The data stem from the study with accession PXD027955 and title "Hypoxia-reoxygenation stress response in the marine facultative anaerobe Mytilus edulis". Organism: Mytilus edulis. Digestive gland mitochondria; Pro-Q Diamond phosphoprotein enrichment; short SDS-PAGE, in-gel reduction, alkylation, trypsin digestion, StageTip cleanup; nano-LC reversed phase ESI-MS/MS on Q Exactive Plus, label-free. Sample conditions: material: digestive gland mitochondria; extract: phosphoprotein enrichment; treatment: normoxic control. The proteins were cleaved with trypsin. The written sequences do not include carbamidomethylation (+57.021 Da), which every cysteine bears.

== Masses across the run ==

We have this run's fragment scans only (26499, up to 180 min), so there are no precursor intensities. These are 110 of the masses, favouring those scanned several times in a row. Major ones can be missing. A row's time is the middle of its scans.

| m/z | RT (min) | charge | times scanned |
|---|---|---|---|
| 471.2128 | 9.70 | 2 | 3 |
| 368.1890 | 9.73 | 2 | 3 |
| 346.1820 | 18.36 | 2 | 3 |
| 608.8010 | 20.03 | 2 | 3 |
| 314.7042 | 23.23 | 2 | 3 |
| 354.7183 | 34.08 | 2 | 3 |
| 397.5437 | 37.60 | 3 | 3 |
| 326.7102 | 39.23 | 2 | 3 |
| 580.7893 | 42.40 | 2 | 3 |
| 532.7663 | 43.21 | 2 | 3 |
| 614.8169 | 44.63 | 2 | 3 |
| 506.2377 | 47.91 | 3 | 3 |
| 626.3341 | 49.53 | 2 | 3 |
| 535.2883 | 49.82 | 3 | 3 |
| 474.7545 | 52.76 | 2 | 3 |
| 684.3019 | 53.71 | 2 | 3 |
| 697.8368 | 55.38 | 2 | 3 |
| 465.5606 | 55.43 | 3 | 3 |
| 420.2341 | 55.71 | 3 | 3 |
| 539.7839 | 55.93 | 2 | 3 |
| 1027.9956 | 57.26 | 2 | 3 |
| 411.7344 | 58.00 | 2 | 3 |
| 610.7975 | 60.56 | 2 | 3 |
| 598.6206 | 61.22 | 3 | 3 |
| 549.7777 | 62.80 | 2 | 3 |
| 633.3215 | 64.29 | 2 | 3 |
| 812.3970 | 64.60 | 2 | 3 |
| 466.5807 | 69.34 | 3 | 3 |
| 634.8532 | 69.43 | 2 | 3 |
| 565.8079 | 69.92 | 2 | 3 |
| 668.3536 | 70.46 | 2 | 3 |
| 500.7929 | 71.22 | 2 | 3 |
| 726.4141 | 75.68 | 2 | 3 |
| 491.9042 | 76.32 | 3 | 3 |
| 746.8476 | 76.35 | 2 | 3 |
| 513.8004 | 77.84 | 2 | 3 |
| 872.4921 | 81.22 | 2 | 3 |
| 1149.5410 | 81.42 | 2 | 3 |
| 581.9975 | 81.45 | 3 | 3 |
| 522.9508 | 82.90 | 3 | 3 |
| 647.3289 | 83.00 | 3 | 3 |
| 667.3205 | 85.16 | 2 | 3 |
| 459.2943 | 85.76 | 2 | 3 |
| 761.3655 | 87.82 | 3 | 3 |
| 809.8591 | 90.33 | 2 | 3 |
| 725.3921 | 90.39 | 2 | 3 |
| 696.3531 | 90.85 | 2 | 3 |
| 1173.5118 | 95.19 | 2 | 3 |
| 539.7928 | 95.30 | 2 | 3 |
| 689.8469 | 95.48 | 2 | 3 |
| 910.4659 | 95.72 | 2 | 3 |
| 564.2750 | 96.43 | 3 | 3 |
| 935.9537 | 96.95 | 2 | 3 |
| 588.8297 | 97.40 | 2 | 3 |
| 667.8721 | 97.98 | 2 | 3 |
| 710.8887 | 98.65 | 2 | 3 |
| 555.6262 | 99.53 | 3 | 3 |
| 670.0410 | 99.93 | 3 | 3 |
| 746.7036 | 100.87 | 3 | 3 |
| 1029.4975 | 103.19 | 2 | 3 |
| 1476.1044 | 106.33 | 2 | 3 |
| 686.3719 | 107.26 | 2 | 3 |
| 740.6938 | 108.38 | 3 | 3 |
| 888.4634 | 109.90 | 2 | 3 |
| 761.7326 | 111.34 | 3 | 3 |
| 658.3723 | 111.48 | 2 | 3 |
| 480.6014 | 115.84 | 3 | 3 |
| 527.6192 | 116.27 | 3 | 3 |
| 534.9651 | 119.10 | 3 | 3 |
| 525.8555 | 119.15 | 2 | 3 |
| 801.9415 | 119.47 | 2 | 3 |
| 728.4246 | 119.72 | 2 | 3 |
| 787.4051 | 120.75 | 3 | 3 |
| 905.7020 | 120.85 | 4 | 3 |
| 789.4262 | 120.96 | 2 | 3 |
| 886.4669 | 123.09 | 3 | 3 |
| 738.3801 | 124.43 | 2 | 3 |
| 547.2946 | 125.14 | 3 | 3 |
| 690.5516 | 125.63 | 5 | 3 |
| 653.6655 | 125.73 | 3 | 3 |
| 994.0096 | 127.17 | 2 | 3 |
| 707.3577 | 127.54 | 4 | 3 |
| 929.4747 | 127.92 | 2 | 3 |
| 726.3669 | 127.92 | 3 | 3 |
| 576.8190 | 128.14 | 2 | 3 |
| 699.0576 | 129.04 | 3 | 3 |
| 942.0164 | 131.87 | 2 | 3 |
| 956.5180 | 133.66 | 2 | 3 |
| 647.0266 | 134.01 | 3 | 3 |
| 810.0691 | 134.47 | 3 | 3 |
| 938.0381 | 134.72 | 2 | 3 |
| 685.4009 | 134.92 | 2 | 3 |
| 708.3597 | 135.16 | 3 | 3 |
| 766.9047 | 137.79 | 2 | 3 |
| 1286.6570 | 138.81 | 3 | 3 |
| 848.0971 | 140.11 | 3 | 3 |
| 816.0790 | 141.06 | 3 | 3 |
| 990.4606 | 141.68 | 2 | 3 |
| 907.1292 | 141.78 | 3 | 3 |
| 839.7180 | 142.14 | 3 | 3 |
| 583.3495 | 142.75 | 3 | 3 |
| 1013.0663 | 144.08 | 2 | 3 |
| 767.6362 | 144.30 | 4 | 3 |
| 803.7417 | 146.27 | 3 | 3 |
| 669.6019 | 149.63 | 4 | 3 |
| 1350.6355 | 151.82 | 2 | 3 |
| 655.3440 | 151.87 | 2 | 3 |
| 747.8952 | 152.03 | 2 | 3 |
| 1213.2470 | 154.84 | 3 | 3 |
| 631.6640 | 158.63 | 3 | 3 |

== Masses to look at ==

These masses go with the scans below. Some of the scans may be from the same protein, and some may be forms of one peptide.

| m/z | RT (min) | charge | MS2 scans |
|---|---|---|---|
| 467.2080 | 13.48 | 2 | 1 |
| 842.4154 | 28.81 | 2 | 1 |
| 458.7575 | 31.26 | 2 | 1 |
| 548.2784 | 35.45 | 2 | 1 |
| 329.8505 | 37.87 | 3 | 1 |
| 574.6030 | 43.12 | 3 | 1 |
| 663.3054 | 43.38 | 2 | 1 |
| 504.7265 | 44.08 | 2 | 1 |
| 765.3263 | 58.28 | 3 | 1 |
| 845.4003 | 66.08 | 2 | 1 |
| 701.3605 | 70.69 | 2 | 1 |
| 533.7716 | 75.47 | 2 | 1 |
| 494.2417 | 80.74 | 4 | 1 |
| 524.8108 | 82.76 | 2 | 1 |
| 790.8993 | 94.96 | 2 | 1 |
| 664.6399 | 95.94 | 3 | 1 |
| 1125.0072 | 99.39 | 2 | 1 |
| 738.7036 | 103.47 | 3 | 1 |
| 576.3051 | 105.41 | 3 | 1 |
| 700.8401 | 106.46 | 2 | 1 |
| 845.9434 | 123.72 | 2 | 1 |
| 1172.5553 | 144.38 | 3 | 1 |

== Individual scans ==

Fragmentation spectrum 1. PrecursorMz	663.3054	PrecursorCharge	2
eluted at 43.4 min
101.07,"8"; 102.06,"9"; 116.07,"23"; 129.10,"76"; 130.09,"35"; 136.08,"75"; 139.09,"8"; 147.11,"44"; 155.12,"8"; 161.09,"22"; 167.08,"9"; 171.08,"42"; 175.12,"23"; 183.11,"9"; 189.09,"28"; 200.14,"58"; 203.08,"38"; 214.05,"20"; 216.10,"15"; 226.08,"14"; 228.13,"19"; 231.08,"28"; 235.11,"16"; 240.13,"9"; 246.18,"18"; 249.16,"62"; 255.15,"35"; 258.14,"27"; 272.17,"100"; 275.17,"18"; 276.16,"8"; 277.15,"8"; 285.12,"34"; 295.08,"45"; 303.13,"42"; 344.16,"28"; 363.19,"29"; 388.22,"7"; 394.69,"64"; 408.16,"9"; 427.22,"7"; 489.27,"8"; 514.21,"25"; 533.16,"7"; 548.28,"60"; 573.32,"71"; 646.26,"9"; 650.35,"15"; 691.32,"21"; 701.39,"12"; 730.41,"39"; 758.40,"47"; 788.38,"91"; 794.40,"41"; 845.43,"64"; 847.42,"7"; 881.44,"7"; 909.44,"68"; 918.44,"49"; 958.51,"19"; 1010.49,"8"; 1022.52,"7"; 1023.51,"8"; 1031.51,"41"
ID: M[Oxidation]M[Oxidation]LCGGAPLSEK (probable)
Protein: long-chain-fatty-acid--CoA ligase (MEDL_7214, A0A8S3Q9C2)
Identified fragments: imm(E) 102.06; y1-H2O 129.10; y1-NH3 130.09; y1 147.11; b2-CH4SO 231.08; y2-H2O 258.14; y2 276.16; b2 295.08; b3-CH4SO 344.16; y3 363.19; b3 408.16; internal PLSE 427.22; y5 573.32; y8 758.40; y9 918.44; y10 1031.51
Likely also present: STNIDGSGM[Oxidation]SIVK (2+), giving b2 189.09; y2 246.18; b3 303.13; y6 650.35; y8 794.40; y9 909.44; y10 1022.52

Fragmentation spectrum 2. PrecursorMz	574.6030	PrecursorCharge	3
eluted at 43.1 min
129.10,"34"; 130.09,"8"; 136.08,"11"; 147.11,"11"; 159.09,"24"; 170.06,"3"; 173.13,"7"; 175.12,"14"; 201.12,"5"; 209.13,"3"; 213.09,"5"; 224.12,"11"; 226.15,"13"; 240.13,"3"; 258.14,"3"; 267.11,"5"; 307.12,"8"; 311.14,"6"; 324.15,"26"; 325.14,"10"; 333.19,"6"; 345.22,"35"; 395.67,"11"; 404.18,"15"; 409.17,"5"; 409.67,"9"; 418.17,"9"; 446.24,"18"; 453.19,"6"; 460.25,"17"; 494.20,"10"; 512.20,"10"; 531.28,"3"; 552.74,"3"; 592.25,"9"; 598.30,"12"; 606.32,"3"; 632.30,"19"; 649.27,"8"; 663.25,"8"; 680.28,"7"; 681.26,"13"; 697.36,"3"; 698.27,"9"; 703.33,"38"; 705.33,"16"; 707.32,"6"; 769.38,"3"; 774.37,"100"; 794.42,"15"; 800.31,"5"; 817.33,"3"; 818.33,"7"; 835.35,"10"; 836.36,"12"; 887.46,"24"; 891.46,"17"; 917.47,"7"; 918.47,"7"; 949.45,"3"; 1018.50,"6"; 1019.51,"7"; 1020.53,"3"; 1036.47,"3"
ID: WHETGSHIAAGDDIGR (secure)
Protein: DYNC1I (MEDL_37936, A0A8S3T6Y6)
Identified fragments: imm(W) 159.09; y1 175.12; internal HE 267.11; b2 324.15; y3 345.22; b7-H2O^2 409.17; b7^2 418.17; b3 453.19; y4 460.25; y6 632.30; b6-H2O 680.28; y7 703.33; y8 774.37; b7-H2O 817.33; b7 835.35; y9 887.46

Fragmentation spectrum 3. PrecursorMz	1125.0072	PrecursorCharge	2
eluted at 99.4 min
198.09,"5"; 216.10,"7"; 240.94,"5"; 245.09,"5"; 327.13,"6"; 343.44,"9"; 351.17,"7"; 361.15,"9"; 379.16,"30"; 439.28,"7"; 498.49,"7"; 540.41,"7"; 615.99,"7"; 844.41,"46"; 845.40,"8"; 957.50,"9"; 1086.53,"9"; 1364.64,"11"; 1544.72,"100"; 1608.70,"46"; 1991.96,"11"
ID: NTYYVPM[Oxidation]YDEIPENISER (probable)
Protein: Innexin (inx, A0A8S3PUB8)
Identified fragments: b2-H2O 198.09; b2 216.10; internal PM[Oxidation] 245.09; internal YY 327.13; a3 351.17; b3-H2O 361.15; b3 379.16; y7 844.41; y14-H2O^2 845.40; y8 957.50; y9 1086.53; y11 1364.64; y13 1608.70

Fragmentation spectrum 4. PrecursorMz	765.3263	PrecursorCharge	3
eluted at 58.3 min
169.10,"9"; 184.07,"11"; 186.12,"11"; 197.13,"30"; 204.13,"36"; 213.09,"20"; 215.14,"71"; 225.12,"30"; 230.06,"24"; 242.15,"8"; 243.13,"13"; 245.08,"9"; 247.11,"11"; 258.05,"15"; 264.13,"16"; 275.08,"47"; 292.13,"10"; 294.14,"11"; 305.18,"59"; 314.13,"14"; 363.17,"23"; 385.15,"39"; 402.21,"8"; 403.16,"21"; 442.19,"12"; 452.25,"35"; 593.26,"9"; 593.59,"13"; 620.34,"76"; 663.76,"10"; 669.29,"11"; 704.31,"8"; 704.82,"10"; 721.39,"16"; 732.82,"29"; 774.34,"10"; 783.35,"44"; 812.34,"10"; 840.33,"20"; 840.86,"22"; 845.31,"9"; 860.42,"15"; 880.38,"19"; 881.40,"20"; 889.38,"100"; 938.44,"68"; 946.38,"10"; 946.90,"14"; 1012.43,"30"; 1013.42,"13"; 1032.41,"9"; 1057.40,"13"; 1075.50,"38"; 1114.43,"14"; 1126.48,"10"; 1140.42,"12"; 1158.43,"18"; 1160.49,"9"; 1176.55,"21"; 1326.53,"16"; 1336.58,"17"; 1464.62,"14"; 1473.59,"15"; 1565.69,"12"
ID: ELCNPDTGACTHGCTPAFTGK (secure)
Protein: NOTCH3 (MEDL_51321, A0A8S3U9R7)
Identified fragments: internal PA 169.10; y2-H2O 186.12; y2 204.13; internal PD 213.09; a2 215.14; b2-H2O 225.12; b2 243.13; internal CN 275.08; y3 305.18; internal PDT 314.13; b3-H2O 385.15; b3 403.16; internal PDTGA 442.19; y4 452.25; y6 620.34; y13^2 704.31; y13^2 M+1 704.82; y7 721.39; y14^2 732.82; y15-H2O^2 774.34; y15^2 783.35; y16^2 840.86; y17-H2O^2 880.38; y17^2 889.38; y9 938.44; y10 1075.50; y11 1176.55; y12 1336.58; y15 1565.69

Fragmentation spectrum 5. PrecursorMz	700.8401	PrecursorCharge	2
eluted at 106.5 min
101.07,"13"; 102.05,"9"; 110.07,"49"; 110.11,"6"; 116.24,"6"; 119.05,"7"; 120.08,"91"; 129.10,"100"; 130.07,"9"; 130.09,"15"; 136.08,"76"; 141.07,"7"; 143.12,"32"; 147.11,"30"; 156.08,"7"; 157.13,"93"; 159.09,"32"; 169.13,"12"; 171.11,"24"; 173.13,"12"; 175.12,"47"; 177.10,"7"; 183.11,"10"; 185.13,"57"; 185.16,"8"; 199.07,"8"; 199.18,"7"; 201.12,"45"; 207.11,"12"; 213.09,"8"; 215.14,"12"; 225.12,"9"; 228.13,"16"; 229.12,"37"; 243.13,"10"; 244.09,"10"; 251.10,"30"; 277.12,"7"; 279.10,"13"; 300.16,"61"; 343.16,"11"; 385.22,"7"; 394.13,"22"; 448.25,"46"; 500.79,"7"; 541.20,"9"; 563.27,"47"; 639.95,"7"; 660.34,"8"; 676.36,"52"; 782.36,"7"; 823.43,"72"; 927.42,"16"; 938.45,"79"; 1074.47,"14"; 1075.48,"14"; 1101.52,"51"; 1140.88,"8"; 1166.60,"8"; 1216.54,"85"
ID: ALDYDFIDTATR (secure)
Protein: Multifunctional protein CAD (MEDL_37908, A0A8S3SSH5)
Identified fragments: imm(F) 120.08; imm(Y) 136.08; a2 157.13; y1 175.12; b2 185.13; internal LD-CO 201.12; internal LD 229.12; internal DY-CO 251.10; internal DY 279.10; b3 300.16; internal DYD 394.13; y4 448.25; y5 563.27; y6 676.36; y7 823.43; y8 938.45; y9 1101.52; y10 1216.54

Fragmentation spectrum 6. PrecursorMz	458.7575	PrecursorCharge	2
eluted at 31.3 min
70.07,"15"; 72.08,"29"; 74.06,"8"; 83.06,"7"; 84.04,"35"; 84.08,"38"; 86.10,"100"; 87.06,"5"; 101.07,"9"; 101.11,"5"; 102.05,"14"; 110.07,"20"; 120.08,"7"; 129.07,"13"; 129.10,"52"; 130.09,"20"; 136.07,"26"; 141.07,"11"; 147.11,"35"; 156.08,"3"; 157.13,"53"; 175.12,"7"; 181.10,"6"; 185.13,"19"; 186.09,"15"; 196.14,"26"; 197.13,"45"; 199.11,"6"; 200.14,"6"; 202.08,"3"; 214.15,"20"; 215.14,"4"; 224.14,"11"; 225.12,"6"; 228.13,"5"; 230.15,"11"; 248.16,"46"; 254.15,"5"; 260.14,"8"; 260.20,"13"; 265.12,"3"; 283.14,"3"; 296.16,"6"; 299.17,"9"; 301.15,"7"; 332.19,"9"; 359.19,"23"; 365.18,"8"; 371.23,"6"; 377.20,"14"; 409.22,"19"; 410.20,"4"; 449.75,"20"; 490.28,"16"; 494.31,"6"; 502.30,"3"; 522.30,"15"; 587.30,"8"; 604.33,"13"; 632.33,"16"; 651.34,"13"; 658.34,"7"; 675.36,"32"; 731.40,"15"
ID: QLANIETK (secure)
Protein: Eukaryotic translation initiation factor 3 subunit I (MEDL_20855, A0A8S3RJH3)
Identified fragments: imm(T) 74.06; imm(E-H2O) 84.04; imm(K-NH3) 84.08; imm(L/I) 86.10; imm(N) 87.06; a1 101.07; imm(K) 101.11; imm(E) 102.05; y1-H2O 129.10; y1-NH3 130.09; y1 147.11; internal LA-CO 157.13; internal LA 185.13; internal AN 186.09; internal NI-CO 200.14; a2 214.15; b2-H2O 224.14; b2-NH3 225.12; internal NI 228.13; y2-H2O 230.15; y2 248.16; b3-NH3 296.16; internal LAN 299.17; y3-H2O 359.19; y3 377.20; b4-H2O 409.22; b4-NH3 410.20; precursor-H2O^2 449.75; y4 490.28; b5-H2O 522.30; y5-NH3 587.30; y5 604.33; b6-H2O 651.34; y6-NH3 658.34; y6 675.36

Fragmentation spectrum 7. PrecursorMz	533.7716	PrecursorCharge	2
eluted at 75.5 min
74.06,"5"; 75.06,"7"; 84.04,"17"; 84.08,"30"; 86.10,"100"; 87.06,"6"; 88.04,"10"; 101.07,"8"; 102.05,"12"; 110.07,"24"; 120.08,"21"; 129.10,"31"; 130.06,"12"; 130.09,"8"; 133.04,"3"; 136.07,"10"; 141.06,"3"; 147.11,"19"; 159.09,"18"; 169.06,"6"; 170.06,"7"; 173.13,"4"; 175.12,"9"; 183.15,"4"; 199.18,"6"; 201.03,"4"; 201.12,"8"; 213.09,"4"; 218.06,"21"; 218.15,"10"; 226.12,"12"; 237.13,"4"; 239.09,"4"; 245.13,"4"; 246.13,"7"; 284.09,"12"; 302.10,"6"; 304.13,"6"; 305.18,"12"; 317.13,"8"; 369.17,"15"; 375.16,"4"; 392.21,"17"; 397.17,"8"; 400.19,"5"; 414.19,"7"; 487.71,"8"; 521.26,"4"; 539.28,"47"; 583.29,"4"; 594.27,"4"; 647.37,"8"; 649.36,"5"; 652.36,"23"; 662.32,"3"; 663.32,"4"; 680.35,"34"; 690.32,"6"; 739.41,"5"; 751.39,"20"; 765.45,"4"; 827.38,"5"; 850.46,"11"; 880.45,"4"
ID: EGDLIFSSAK (secure)
Protein: Eukaryotic translation initiation factor 3 subunit I (MEDL_20855, A0A8S3RJH3)
Identified fragments: imm(E-H2O) 84.04; imm(K-NH3) 84.08; imm(L/I) 86.10; imm(D) 88.04; a1 102.05; imm(F) 120.08; y1-H2O 129.10; y1-NH3 130.09; y1 147.11; b2-H2O 169.06; y2-NH3 201.12; y2 218.15; b3-H2O 284.09; b3 302.10; y3 305.18; y4 392.21; b4-H2O 397.17; y5-H2O 521.26; y5 539.28; y6 652.36; y7 765.45

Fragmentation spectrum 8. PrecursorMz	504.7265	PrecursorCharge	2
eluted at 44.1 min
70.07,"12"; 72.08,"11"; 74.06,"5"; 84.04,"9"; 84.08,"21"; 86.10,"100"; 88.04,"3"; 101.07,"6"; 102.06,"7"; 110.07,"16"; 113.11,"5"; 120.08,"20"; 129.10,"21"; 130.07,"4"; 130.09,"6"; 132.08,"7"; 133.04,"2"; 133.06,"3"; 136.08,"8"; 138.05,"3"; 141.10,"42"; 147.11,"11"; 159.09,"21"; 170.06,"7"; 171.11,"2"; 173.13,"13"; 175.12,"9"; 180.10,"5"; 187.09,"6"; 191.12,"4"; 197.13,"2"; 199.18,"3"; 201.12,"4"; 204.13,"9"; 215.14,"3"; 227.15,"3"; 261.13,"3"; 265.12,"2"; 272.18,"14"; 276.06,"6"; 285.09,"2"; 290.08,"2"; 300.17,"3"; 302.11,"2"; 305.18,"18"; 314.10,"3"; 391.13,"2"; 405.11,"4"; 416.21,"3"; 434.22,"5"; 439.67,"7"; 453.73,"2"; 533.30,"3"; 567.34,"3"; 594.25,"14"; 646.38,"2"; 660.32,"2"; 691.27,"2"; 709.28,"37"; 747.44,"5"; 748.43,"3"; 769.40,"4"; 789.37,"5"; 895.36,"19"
ID: IWDCETGK (secure)
Protein: Eukaryotic translation initiation factor 3 subunit I (MEDL_20855, A0A8S3RJH3)
Identified fragments: imm(T) 74.06; imm(E-H2O) 84.04; imm(K-NH3) 84.08; imm(L/I) 86.10; imm(D) 88.04; imm(E) 102.06; y1-H2O 129.10; y1-NH3 130.09; imm(C(cam)) 133.04; y1 147.11; imm(W) 159.09; y2 204.13; a2 272.18; internal DC 276.06; internal CE 290.08; b2 300.17; internal WD 302.11; y3 305.18; internal CET 391.13; internal DCE 405.11; y4-H2O 416.21; y4 434.22; y7-NH3^2 439.67; y5 594.25; y6-H2O 691.27; y6 709.28; y7 895.36

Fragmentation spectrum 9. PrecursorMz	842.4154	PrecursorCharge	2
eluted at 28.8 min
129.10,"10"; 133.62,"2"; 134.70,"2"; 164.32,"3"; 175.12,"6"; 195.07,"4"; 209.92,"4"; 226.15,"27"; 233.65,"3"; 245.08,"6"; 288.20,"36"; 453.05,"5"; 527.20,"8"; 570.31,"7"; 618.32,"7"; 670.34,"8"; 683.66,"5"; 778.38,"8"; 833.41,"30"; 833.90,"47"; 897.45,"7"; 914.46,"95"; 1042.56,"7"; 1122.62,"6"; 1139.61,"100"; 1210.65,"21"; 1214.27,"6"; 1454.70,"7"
ID: QTDEAPKPAQSQDLR (secure)
Protein: DYNC1I (MEDL_37936, A0A8S3T6Y6)
Identified fragments: y1 175.12; internal PK 226.15; internal DE 245.08; y2 288.20; b5-H2O 527.20; y10^2 570.31; y5 618.32; y12^2 670.34; y14^2 778.38; precursor-H2O^2 833.41; precursor-NH3^2 833.90; y8-NH3 897.45; y8 914.46; y9 1042.56; y10 1139.61; y11 1210.65; y13 1454.70

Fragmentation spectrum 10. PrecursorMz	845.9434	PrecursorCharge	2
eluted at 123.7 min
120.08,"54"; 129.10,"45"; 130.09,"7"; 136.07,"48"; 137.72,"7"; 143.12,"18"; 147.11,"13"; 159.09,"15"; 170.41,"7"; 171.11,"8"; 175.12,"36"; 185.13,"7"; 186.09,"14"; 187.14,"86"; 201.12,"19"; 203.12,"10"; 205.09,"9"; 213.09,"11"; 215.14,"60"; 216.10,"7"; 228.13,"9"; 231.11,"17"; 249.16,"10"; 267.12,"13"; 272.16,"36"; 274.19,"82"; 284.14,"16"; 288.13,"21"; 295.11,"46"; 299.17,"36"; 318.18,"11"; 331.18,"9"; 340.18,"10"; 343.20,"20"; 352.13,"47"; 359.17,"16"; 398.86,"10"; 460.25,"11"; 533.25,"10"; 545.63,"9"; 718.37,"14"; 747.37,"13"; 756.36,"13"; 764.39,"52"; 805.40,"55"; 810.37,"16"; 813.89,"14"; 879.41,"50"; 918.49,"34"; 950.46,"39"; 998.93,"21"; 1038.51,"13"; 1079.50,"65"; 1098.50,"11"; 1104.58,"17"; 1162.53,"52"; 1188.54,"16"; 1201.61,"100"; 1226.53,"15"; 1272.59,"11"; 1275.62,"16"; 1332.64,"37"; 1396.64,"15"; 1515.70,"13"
ID: SAIAFPWISGNTALDK (secure)
Protein: CAMK1 (MEDL_66573, A0A8S3VBA8)
Identified fragments: imm(F) 120.08; y1-H2O 129.10; y1-NH3 130.09; y1 147.11; imm(W) 159.09; b3 272.16; b4 343.20; y7 718.37; y8 805.40; y9 918.49; y10 1104.58; y11 1201.61
Likely also present: M[Oxidation]FGLM[Oxidation]EADFLDDVR (2+), giving y1 175.12; y2 274.19; b2 295.11; b3 352.13; y6 764.39; y7 879.41; y8 950.46; y9 1079.50; y10 1226.53; y12 1396.64

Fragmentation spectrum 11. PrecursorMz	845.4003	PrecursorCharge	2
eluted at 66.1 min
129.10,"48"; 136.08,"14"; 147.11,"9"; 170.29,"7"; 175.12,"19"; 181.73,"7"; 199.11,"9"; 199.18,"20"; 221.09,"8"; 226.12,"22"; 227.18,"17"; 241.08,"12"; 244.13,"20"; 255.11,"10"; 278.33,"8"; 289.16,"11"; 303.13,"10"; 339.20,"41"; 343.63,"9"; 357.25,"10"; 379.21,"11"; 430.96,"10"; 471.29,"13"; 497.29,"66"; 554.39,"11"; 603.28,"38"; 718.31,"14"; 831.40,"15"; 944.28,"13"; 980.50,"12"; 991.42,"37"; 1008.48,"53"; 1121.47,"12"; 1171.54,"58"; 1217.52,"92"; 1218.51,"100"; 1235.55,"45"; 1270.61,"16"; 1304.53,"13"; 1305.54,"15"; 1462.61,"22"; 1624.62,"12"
ID: ILGTSPECIDNAENR as its M+1 isotope (secure)
Protein: Multifunctional protein CAD (MEDL_37908, A0A8S3SSH5)
Identified fragments: y1 175.12; a2 199.18; b2 227.18; y2 289.16; y5 603.28; y6 718.31; y7 831.40; y8 991.42; y10 1217.52; y13 1462.61

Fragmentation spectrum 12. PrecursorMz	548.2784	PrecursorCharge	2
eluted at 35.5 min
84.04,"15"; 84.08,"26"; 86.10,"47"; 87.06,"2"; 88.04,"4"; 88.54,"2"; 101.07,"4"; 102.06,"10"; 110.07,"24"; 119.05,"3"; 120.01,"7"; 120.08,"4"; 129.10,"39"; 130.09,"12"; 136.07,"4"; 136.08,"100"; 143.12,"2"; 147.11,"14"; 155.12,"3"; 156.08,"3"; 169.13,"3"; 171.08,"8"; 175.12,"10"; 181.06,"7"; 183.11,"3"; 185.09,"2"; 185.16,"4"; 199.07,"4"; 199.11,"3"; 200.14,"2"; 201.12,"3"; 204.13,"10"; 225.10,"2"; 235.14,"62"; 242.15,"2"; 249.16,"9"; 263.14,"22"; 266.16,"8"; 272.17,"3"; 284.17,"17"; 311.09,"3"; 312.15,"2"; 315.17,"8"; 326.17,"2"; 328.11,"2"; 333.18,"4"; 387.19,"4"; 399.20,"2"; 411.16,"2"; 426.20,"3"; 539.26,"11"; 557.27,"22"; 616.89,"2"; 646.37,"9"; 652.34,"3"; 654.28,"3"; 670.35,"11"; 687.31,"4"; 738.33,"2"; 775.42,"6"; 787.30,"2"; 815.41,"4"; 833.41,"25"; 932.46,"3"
ID: YVYLGTDHK (secure)
Protein: Sema domain-containing protein (MEDL_48311, A0A8S3TZ98)
Identified fragments: imm(K-NH3) 84.08; imm(L/I) 86.10; imm(D) 88.04; imm(H) 110.07; y1-H2O 129.10; y1-NH3 130.09; imm(Y) 136.08; y1 147.11; a2 235.14; b2 263.14; y2-H2O 266.16; y2 284.17; internal LGTD 387.19; y3 399.20; internal GTDH 411.16; b3 426.20; y5-H2O 539.26; y5 557.27; y6-H2O 652.34; y6 670.35; y7-H2O 815.41; y7 833.41

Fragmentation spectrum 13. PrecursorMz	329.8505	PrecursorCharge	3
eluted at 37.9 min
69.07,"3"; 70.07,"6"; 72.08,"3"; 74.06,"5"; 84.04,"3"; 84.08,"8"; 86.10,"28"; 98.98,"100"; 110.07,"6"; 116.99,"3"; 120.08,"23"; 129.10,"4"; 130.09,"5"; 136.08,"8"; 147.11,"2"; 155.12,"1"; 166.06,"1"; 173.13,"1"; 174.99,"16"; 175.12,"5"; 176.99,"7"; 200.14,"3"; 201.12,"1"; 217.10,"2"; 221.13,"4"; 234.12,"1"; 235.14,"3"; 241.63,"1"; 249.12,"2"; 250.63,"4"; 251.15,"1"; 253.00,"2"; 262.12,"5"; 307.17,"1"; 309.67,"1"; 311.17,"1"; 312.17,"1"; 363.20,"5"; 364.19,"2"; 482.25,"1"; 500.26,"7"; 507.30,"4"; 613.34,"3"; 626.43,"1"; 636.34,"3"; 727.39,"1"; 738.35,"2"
ID: IFNIHTSR (secure)
Protein: PSMC1 (MEDL_19007, A0A8S3R9L3)
Identified fragments: imm(T) 74.06; imm(L/I) 86.10; imm(H) 110.07; imm(F) 120.08; y1 175.12; y4-H2O^2 241.63; y4^2 250.63; y5^2 307.17; y3 363.20; y6^2 364.19; y4-H2O 482.25; y4 500.26; y5 613.34; y6 727.39

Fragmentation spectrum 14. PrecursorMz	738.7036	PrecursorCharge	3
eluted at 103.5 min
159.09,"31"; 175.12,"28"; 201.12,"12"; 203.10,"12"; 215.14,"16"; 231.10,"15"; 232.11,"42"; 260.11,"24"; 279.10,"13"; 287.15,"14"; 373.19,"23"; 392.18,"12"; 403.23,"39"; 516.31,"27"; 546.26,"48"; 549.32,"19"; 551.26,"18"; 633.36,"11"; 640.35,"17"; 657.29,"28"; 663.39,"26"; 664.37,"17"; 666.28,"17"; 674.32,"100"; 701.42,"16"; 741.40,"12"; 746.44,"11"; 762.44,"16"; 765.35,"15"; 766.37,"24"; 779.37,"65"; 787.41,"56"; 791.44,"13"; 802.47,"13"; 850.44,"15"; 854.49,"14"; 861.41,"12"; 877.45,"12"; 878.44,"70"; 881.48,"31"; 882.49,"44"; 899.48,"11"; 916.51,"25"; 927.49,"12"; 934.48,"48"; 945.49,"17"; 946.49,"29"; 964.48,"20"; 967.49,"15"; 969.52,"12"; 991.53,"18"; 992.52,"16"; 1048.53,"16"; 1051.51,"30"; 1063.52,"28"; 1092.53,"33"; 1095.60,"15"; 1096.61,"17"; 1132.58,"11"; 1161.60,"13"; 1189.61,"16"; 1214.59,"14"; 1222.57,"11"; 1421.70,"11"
ID: IKDYLLM[Oxidation]EEEFIQNQER (probable)
Protein: PSMC1 (MEDL_19007, A0A8S3R9L3)
Identified fragments: y1 175.12; internal DYL 392.18; y4 546.26; b5 633.36; y5-NH3 657.29; y5 674.32; b6 746.44; y6 787.41; y7 934.48; y8 1063.52

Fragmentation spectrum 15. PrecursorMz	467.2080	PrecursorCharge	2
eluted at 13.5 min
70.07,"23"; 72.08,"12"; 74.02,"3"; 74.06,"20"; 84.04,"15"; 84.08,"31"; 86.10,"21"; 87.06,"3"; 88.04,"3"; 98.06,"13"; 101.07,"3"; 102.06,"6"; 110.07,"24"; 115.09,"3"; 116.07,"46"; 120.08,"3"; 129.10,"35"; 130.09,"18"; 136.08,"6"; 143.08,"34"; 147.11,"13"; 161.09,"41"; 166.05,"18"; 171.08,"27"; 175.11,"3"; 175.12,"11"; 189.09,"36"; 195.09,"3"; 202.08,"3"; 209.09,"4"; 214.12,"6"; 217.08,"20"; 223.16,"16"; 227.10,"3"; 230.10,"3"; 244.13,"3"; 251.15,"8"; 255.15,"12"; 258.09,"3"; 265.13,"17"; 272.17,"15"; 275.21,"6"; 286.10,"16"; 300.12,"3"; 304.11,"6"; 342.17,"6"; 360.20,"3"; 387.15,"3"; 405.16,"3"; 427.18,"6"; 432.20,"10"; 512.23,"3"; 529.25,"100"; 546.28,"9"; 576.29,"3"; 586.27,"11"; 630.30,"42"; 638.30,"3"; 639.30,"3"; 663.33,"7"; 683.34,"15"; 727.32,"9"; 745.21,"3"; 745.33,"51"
ID: STDTPCPR (secure)
Protein: long-chain-fatty-acid--CoA ligase (MEDL_7214, A0A8S3Q9C2)
Identified fragments: imm(P) 70.07; imm(T) 74.06; imm(D) 88.04; a2 161.09; b2-H2O 171.08; y1 175.12; b2 189.09; internal TD 217.08; internal PC-CO 230.10; y2-NH3 255.15; internal PC 258.09; y4^2 265.13; y2 272.17; b3-H2O 286.10; b3 304.11; b4-H2O 387.15; b4 405.16; y3 432.20; y4-NH3 512.23; y4 529.25; y5 630.30; y6-H2O 727.32; y6 745.33

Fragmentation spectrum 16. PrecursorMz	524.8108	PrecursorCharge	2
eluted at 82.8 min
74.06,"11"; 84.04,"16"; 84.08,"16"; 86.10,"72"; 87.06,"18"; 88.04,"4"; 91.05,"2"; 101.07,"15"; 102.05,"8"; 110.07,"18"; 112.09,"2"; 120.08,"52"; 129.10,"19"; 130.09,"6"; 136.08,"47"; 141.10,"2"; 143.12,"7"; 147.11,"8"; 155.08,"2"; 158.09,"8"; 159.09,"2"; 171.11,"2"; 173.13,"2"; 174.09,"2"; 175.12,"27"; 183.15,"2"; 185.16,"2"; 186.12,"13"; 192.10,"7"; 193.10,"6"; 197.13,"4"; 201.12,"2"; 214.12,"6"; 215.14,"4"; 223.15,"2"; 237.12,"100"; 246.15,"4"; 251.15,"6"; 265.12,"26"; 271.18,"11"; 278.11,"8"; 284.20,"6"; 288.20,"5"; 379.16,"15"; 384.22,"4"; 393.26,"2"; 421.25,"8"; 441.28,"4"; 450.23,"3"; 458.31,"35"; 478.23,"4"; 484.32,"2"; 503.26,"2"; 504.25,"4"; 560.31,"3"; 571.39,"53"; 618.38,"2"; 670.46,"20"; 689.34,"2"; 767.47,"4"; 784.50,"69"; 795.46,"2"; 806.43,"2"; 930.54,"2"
ID: TYNVIGIIR (secure)
Protein: glutamate carboxypeptidase II (MEDL_49716, A0A8S3TTS9)
Identified fragments: a1 74.06; imm(L/I) 86.10; imm(N) 87.06; imm(R-NH3) 112.09; imm(Y) 136.08; internal IG-CO 143.12; y1-NH3 158.09; internal IG 171.11; y1 175.12; internal NV-CO 186.12; internal NV 214.12; a2 237.12; b2 265.12; y2-NH3 271.18; internal YN 278.11; internal IGI 284.20; y2 288.20; b3 379.16; internal NVIG 384.22; y4-NH3 441.28; a4 450.23; y4 458.31; b4 478.23; y5 571.39; y6 670.46; y7-NH3 767.47; y7 784.50; y8-NH3 930.54

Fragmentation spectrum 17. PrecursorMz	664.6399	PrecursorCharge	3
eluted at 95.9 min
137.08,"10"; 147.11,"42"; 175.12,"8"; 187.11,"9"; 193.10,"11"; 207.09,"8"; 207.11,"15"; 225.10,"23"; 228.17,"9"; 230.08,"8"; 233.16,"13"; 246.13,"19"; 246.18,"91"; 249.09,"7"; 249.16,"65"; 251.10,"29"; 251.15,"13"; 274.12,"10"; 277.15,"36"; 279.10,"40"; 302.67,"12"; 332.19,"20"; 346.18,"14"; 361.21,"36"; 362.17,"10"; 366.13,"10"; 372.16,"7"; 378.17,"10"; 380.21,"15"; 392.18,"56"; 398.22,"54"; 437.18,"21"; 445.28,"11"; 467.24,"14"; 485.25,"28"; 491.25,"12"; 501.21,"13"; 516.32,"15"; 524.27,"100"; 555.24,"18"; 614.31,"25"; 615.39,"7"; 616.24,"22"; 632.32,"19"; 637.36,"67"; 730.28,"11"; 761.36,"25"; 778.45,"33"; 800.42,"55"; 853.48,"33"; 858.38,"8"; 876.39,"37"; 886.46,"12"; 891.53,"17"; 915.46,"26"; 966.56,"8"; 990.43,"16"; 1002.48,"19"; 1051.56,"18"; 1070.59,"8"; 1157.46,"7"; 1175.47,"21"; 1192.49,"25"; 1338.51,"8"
ID: FLHSFEDNSDYIYDVK (secure)
Protein: DYNC1I (MEDL_37936, A0A8S3T6Y6)
Identified fragments: y1 147.11; internal HS-H2O 207.09; internal HS 225.10; y2-H2O 228.17; internal DN 230.08; a2 233.16; y2 246.18; internal YI-CO 249.16; internal DY-CO 251.10; internal LH 251.15; internal YI 277.15; internal DY 279.10; y3 361.21; internal SDY 366.13; internal HSF 372.16; internal YDV 378.17; b3-H2O 380.21; internal DYI 392.18; b3 398.22; b4-H2O 467.24; b4 485.25; internal IYDV 491.25; internal HSFE 501.21; y4 524.27; internal DYIY 555.24; b5-H2O 614.31; b5 632.32; y5 637.36; b6 761.36; y6 800.42; b7-H2O 858.38; b7 876.39; b8 990.43; y8 1002.48; b10-NH3 1175.47; b10 1192.49

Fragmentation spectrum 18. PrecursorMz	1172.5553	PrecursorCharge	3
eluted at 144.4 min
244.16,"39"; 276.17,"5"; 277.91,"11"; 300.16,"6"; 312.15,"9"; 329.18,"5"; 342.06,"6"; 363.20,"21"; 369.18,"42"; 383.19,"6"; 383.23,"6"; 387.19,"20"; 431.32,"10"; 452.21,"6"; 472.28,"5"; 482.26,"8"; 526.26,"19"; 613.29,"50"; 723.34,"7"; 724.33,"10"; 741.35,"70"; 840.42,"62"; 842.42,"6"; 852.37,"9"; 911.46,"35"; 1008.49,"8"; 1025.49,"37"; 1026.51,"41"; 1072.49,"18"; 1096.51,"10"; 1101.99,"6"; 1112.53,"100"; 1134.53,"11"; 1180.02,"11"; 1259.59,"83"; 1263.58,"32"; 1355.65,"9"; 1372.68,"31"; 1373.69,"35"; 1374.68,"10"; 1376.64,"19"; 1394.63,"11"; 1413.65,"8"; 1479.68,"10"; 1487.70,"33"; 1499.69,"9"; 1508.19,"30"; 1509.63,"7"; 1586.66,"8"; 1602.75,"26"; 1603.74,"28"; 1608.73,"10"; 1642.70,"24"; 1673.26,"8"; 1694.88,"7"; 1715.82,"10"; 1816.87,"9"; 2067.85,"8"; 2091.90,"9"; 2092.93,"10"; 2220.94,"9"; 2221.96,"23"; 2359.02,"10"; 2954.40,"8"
ID: AVESLGGLSTQ[Deamidated]LHECDTLDDLFSNAVQSYSTR as its M+1 isotope (uncertain); alternatively AVESLGGLSTQLHECDTLDDLFSNAVQSYSTR as its M+2 isotope (outside chance)
Protein: long-chain-fatty-acid--CoA ligase (MEDL_7214, A0A8S3Q9C2)
Identified fragments for the first candidate: y2 276.17; b3 300.16; y3 363.20; b4-H2O 369.18; b4 387.19; b5-H2O 482.26; y4 526.26; y5 613.29; y6-H2O 723.34; y6-NH3 724.33; y6 741.35; y7 840.42; y8 911.46; y9-NH3 1008.49; y9 1025.49; b11-H2O 1026.51; y19-H2O^2 1101.99; y10 1112.53; y11 1259.59; y12-NH3 1355.65; y12 1372.68; y24^2 1394.63; y26^2 1479.68; y13 1487.70; y27-NH3^2 1499.69; y27^2 1508.19; y14 1602.75; y14 M+1 1603.74; y15 1715.82; y16 1816.87; y18 2091.90; y19 2220.94

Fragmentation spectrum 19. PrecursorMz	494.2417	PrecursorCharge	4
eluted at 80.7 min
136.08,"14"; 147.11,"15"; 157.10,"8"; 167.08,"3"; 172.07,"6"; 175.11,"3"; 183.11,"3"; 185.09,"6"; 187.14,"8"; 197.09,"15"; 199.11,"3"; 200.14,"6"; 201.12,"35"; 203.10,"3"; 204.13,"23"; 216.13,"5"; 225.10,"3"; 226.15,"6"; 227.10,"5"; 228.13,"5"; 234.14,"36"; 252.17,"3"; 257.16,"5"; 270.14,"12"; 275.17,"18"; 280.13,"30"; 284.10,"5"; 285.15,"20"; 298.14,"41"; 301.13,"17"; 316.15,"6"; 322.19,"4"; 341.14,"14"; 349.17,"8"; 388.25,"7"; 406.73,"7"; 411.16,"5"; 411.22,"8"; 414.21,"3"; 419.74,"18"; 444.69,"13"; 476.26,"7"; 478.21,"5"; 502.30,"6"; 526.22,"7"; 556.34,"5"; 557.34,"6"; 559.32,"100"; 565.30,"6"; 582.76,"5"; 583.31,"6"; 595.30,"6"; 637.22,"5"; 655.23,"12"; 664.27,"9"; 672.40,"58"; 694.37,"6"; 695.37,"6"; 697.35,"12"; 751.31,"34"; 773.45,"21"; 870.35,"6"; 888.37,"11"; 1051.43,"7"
ID: DLKPENLLYHSADEDSK (secure)
Protein: CAMK1 (MEDL_66573, A0A8S3VBA8)
Identified fragments: imm(Y) 136.08; y1 147.11; a2 201.12; y2-H2O 216.13; y2 234.14; internal PEN 341.14; y3 349.17; internal HSAD 411.16; internal LYH 414.21; y8^2 444.69; y4 478.21; y9^2 526.22; b5-H2O 565.30; y10^2 582.76; b5 583.31; y6 664.27; b6 697.35; y7 751.31; y8-H2O 870.35; y8 888.37; y9 1051.43

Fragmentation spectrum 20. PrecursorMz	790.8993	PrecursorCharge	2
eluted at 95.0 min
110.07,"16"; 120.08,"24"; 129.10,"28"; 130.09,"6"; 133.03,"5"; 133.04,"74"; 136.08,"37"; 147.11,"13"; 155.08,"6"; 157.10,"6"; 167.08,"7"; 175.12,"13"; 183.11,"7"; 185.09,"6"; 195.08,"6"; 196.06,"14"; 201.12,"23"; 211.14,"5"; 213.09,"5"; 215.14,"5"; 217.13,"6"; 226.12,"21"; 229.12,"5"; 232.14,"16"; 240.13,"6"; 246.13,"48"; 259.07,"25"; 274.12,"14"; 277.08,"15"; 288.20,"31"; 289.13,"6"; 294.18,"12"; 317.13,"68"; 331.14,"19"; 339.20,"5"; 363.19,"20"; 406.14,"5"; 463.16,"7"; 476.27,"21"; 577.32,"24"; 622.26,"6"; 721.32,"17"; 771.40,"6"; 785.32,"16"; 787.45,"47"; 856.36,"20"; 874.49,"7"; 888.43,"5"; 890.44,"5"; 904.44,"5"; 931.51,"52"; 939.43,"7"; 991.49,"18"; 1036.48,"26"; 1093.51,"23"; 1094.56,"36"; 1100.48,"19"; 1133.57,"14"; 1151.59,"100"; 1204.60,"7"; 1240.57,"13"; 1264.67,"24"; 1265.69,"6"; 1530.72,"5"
ID: GVCIGYGSPLTLTDK (secure)
Protein: long-chain-fatty-acid--CoA ligase (MEDL_7214, A0A8S3Q9C2)
Identified fragments: a2 129.10; y1-NH3 130.09; imm(C(cam)) 133.04; imm(Y) 136.08; y1 147.11; b2 157.10; internal SP-H2O 167.08; internal SP 185.09; internal PL 211.14; internal LT 215.14; internal CI-CO 246.13; internal CI 274.12; a3 289.13; b3 317.13; internal CIG 331.14; y3 363.19; y4 476.27; y5 577.32; y7 787.45; y8 874.49; y9 931.51; y10 1094.56; y11-H2O 1133.57; y11 1151.59; y12 1264.67

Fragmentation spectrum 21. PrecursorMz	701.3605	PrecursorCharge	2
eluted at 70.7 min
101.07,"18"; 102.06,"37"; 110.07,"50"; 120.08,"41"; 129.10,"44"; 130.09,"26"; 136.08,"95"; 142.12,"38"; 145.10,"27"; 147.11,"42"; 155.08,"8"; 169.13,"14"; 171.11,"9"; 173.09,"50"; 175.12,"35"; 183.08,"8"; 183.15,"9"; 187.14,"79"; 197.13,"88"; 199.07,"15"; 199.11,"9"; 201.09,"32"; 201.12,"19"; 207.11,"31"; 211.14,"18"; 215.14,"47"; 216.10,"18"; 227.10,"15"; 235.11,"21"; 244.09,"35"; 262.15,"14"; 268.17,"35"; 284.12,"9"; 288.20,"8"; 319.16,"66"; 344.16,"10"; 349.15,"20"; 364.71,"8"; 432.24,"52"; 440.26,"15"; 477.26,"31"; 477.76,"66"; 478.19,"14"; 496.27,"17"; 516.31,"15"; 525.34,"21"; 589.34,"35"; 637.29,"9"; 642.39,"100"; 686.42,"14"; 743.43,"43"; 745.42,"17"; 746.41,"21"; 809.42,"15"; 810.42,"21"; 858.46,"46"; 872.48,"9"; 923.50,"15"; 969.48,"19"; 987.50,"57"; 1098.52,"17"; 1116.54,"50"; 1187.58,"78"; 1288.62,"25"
ID: ITAEEDTPLIGDK (secure)
Protein: Nose resistant-to-fluoxetine protein N-terminal domain-containing protein (MEDL_17720, A0A8S3R7Z8)
Identified fragments: imm(E) 102.06; y1-H2O 129.10; y1-NH3 130.09; internal TA-CO 145.10; y1 147.11; internal TA-H2O 155.08; internal IG 171.11; internal TA 173.09; internal AE-H2O 183.08; internal PL-CO 183.15; a2 187.14; b2-H2O 197.13; internal TP 199.11; internal AE 201.09; internal PL 211.14; b2 215.14; b3-H2O 268.17; y3 319.16; y4 432.24; internal PLIGD 496.27; y6 642.39; y7 743.43; y8 858.46; y9-H2O 969.48; y9 987.50; y10-H2O 1098.52; y10 1116.54; y11 1187.58; y12 1288.62

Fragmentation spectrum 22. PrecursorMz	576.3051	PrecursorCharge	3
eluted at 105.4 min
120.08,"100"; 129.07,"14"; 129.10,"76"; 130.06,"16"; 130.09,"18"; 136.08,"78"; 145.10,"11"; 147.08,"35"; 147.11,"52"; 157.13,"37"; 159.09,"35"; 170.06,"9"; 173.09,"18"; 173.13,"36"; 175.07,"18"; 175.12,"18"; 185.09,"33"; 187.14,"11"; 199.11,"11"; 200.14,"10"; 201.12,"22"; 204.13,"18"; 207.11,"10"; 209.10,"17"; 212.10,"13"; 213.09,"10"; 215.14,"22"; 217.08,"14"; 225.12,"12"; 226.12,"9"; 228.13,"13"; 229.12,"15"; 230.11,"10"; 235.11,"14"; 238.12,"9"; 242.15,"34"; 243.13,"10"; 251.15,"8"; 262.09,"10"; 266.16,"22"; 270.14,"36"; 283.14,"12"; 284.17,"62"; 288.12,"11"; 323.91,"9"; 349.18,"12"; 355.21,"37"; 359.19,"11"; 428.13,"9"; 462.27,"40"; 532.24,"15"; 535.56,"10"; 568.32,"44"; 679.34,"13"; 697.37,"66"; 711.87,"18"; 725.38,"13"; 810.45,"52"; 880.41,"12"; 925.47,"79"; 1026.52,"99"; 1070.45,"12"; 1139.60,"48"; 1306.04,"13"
ID: SSLQTALTDLENVAHK (secure)
Protein: ARHGEF10 (MEDL_26887, A0A8S3RXC7)
Identified fragments: y1-H2O 129.10; y1-NH3 130.09; internal TA-CO 145.10; a2 147.08; y1 147.11; internal TA 173.09; internal SL-CO 173.13; b2 175.07; internal LT-CO 187.14; internal SL 201.12; internal AH 209.10; internal QT-H2O 212.10; internal LT 215.14; internal TD 217.08; internal LE-H2O 225.12; internal DL 229.12; internal QT 230.11; internal LQ 242.15; internal LE 243.13; y2-H2O 266.16; b3-H2O 270.14; y2 284.17; y6^2 349.18; y3 355.21; y5 568.32; y6-H2O 679.34; y6 697.37; y13-NH3^2 711.87; y7 810.45; y8 925.47; y9 1026.52; y10 1139.60

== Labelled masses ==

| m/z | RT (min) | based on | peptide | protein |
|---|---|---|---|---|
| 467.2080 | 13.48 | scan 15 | STDTPCPR | long-chain-fatty-acid--CoA ligase (A0A8S3Q9C2) |
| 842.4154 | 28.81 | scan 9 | QTDEAPKPAQSQDLR | DYNC1I (A0A8S3T6Y6) |
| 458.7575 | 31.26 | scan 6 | QLANIETK | Eukaryotic translation initiation factor 3 subunit I (A0A8S3RJH3) |
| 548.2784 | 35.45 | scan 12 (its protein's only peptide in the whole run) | YVYLGTDHK | Sema domain-containing protein (A0A8S3TZ98) (rests on one peptide) |
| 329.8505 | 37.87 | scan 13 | IFNIHTSR | PSMC1 (A0A8S3R9L3) |
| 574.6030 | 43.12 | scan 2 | WHETGSHIAAGDDIGR | DYNC1I (A0A8S3T6Y6) |
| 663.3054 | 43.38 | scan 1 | M[Oxidation]M[Oxidation]LCGGAPLSEK | long-chain-fatty-acid--CoA ligase (A0A8S3Q9C2) |
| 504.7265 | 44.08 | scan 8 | IWDCETGK | Eukaryotic translation initiation factor 3 subunit I (A0A8S3RJH3) |
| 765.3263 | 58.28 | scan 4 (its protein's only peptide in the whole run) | ELCNPDTGACTHGCTPAFTGK | NOTCH3 (A0A8S3U9R7) (rests on one peptide) |
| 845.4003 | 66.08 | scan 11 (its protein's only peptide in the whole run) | ILGTSPECIDNAENR as its M+1 isotope | Multifunctional protein CAD (A0A8S3SSH5) (rests on one peptide) |
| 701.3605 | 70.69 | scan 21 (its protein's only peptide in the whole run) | ITAEEDTPLIGDK | Nose resistant-to-fluoxetine protein N-terminal domain-containing protein (A0A8S3R7Z8) (rests on one peptide) |
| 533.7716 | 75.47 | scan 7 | EGDLIFSSAK | Eukaryotic translation initiation factor 3 subunit I (A0A8S3RJH3) |
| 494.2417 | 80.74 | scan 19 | DLKPENLLYHSADEDSK | CAMK1 (A0A8S3VBA8) |
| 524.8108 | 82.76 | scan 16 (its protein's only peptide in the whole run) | TYNVIGIIR | glutamate carboxypeptidase II (A0A8S3TTS9) (rests on one peptide) |
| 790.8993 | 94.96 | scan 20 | GVCIGYGSPLTLTDK | long-chain-fatty-acid--CoA ligase (A0A8S3Q9C2) |
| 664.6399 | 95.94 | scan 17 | FLHSFEDNSDYIYDVK | DYNC1I (A0A8S3T6Y6) |
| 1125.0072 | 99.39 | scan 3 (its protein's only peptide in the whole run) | NTYYVPM[Oxidation]YDEIPENISER | inx (rests on one peptide) |
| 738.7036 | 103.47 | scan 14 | IKDYLLM[Oxidation]EEEFIQNQER | PSMC1 (A0A8S3R9L3) |
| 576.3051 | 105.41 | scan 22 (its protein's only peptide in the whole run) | SSLQTALTDLENVAHK | ARHGEF10 (A0A8S3RXC7) (rests on one peptide) |
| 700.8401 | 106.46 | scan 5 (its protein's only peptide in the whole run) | ALDYDFIDTATR | Multifunctional protein CAD (A0A8S3SSH5) (rests on one peptide) |
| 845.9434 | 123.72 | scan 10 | SAIAFPWISGNTALDK | CAMK1 (A0A8S3VBA8) |
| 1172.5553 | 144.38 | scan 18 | AVESLGGLSTQ[Deamidated]LHECDTLDDLFSNAVQSYSTR as its M+1 isotope (uncertain) | long-chain-fatty-acid--CoA ligase (A0A8S3Q9C2) |

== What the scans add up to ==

- Scans 1, 15, 18 and 20: 4 peptides of long-chain-fatty-acid--CoA ligase (MEDL_7214, A0A8S3Q9C2). These scans cover residues 58-89, 334-348, 435-446 and 506-513 of its 706 residues.
- Scans 2, 9 and 17: 3 peptides of DYNC1I (MEDL_37936, A0A8S3T6Y6). These scans cover residues 33-47, 545-560 and 607-622 of its 672 residues.
- Scans 5 and 11: 2 peptides of Multifunctional protein CAD (MEDL_37908, A0A8S3SSH5). These scans cover residues 991-1005 and 1186-1197 of its 2337 residues.
- Scans 6, 7 and 8: 3 peptides of Eukaryotic translation initiation factor 3 subunit I (MEDL_20855, A0A8S3RJH3). These scans cover residues 21-30 and 78-93 of its 320 residues.
- Scans 10 and 19: 2 peptides of CAMK1 (MEDL_66573, A0A8S3VBA8). These scans cover residues 147-163 and 221-236 of its 292 residues.
- Scans 13 and 14: 2 peptides of PSMC1 (MEDL_19007, A0A8S3R9L3). These scans cover residues 129-145 and 425-432 of its 501 residues.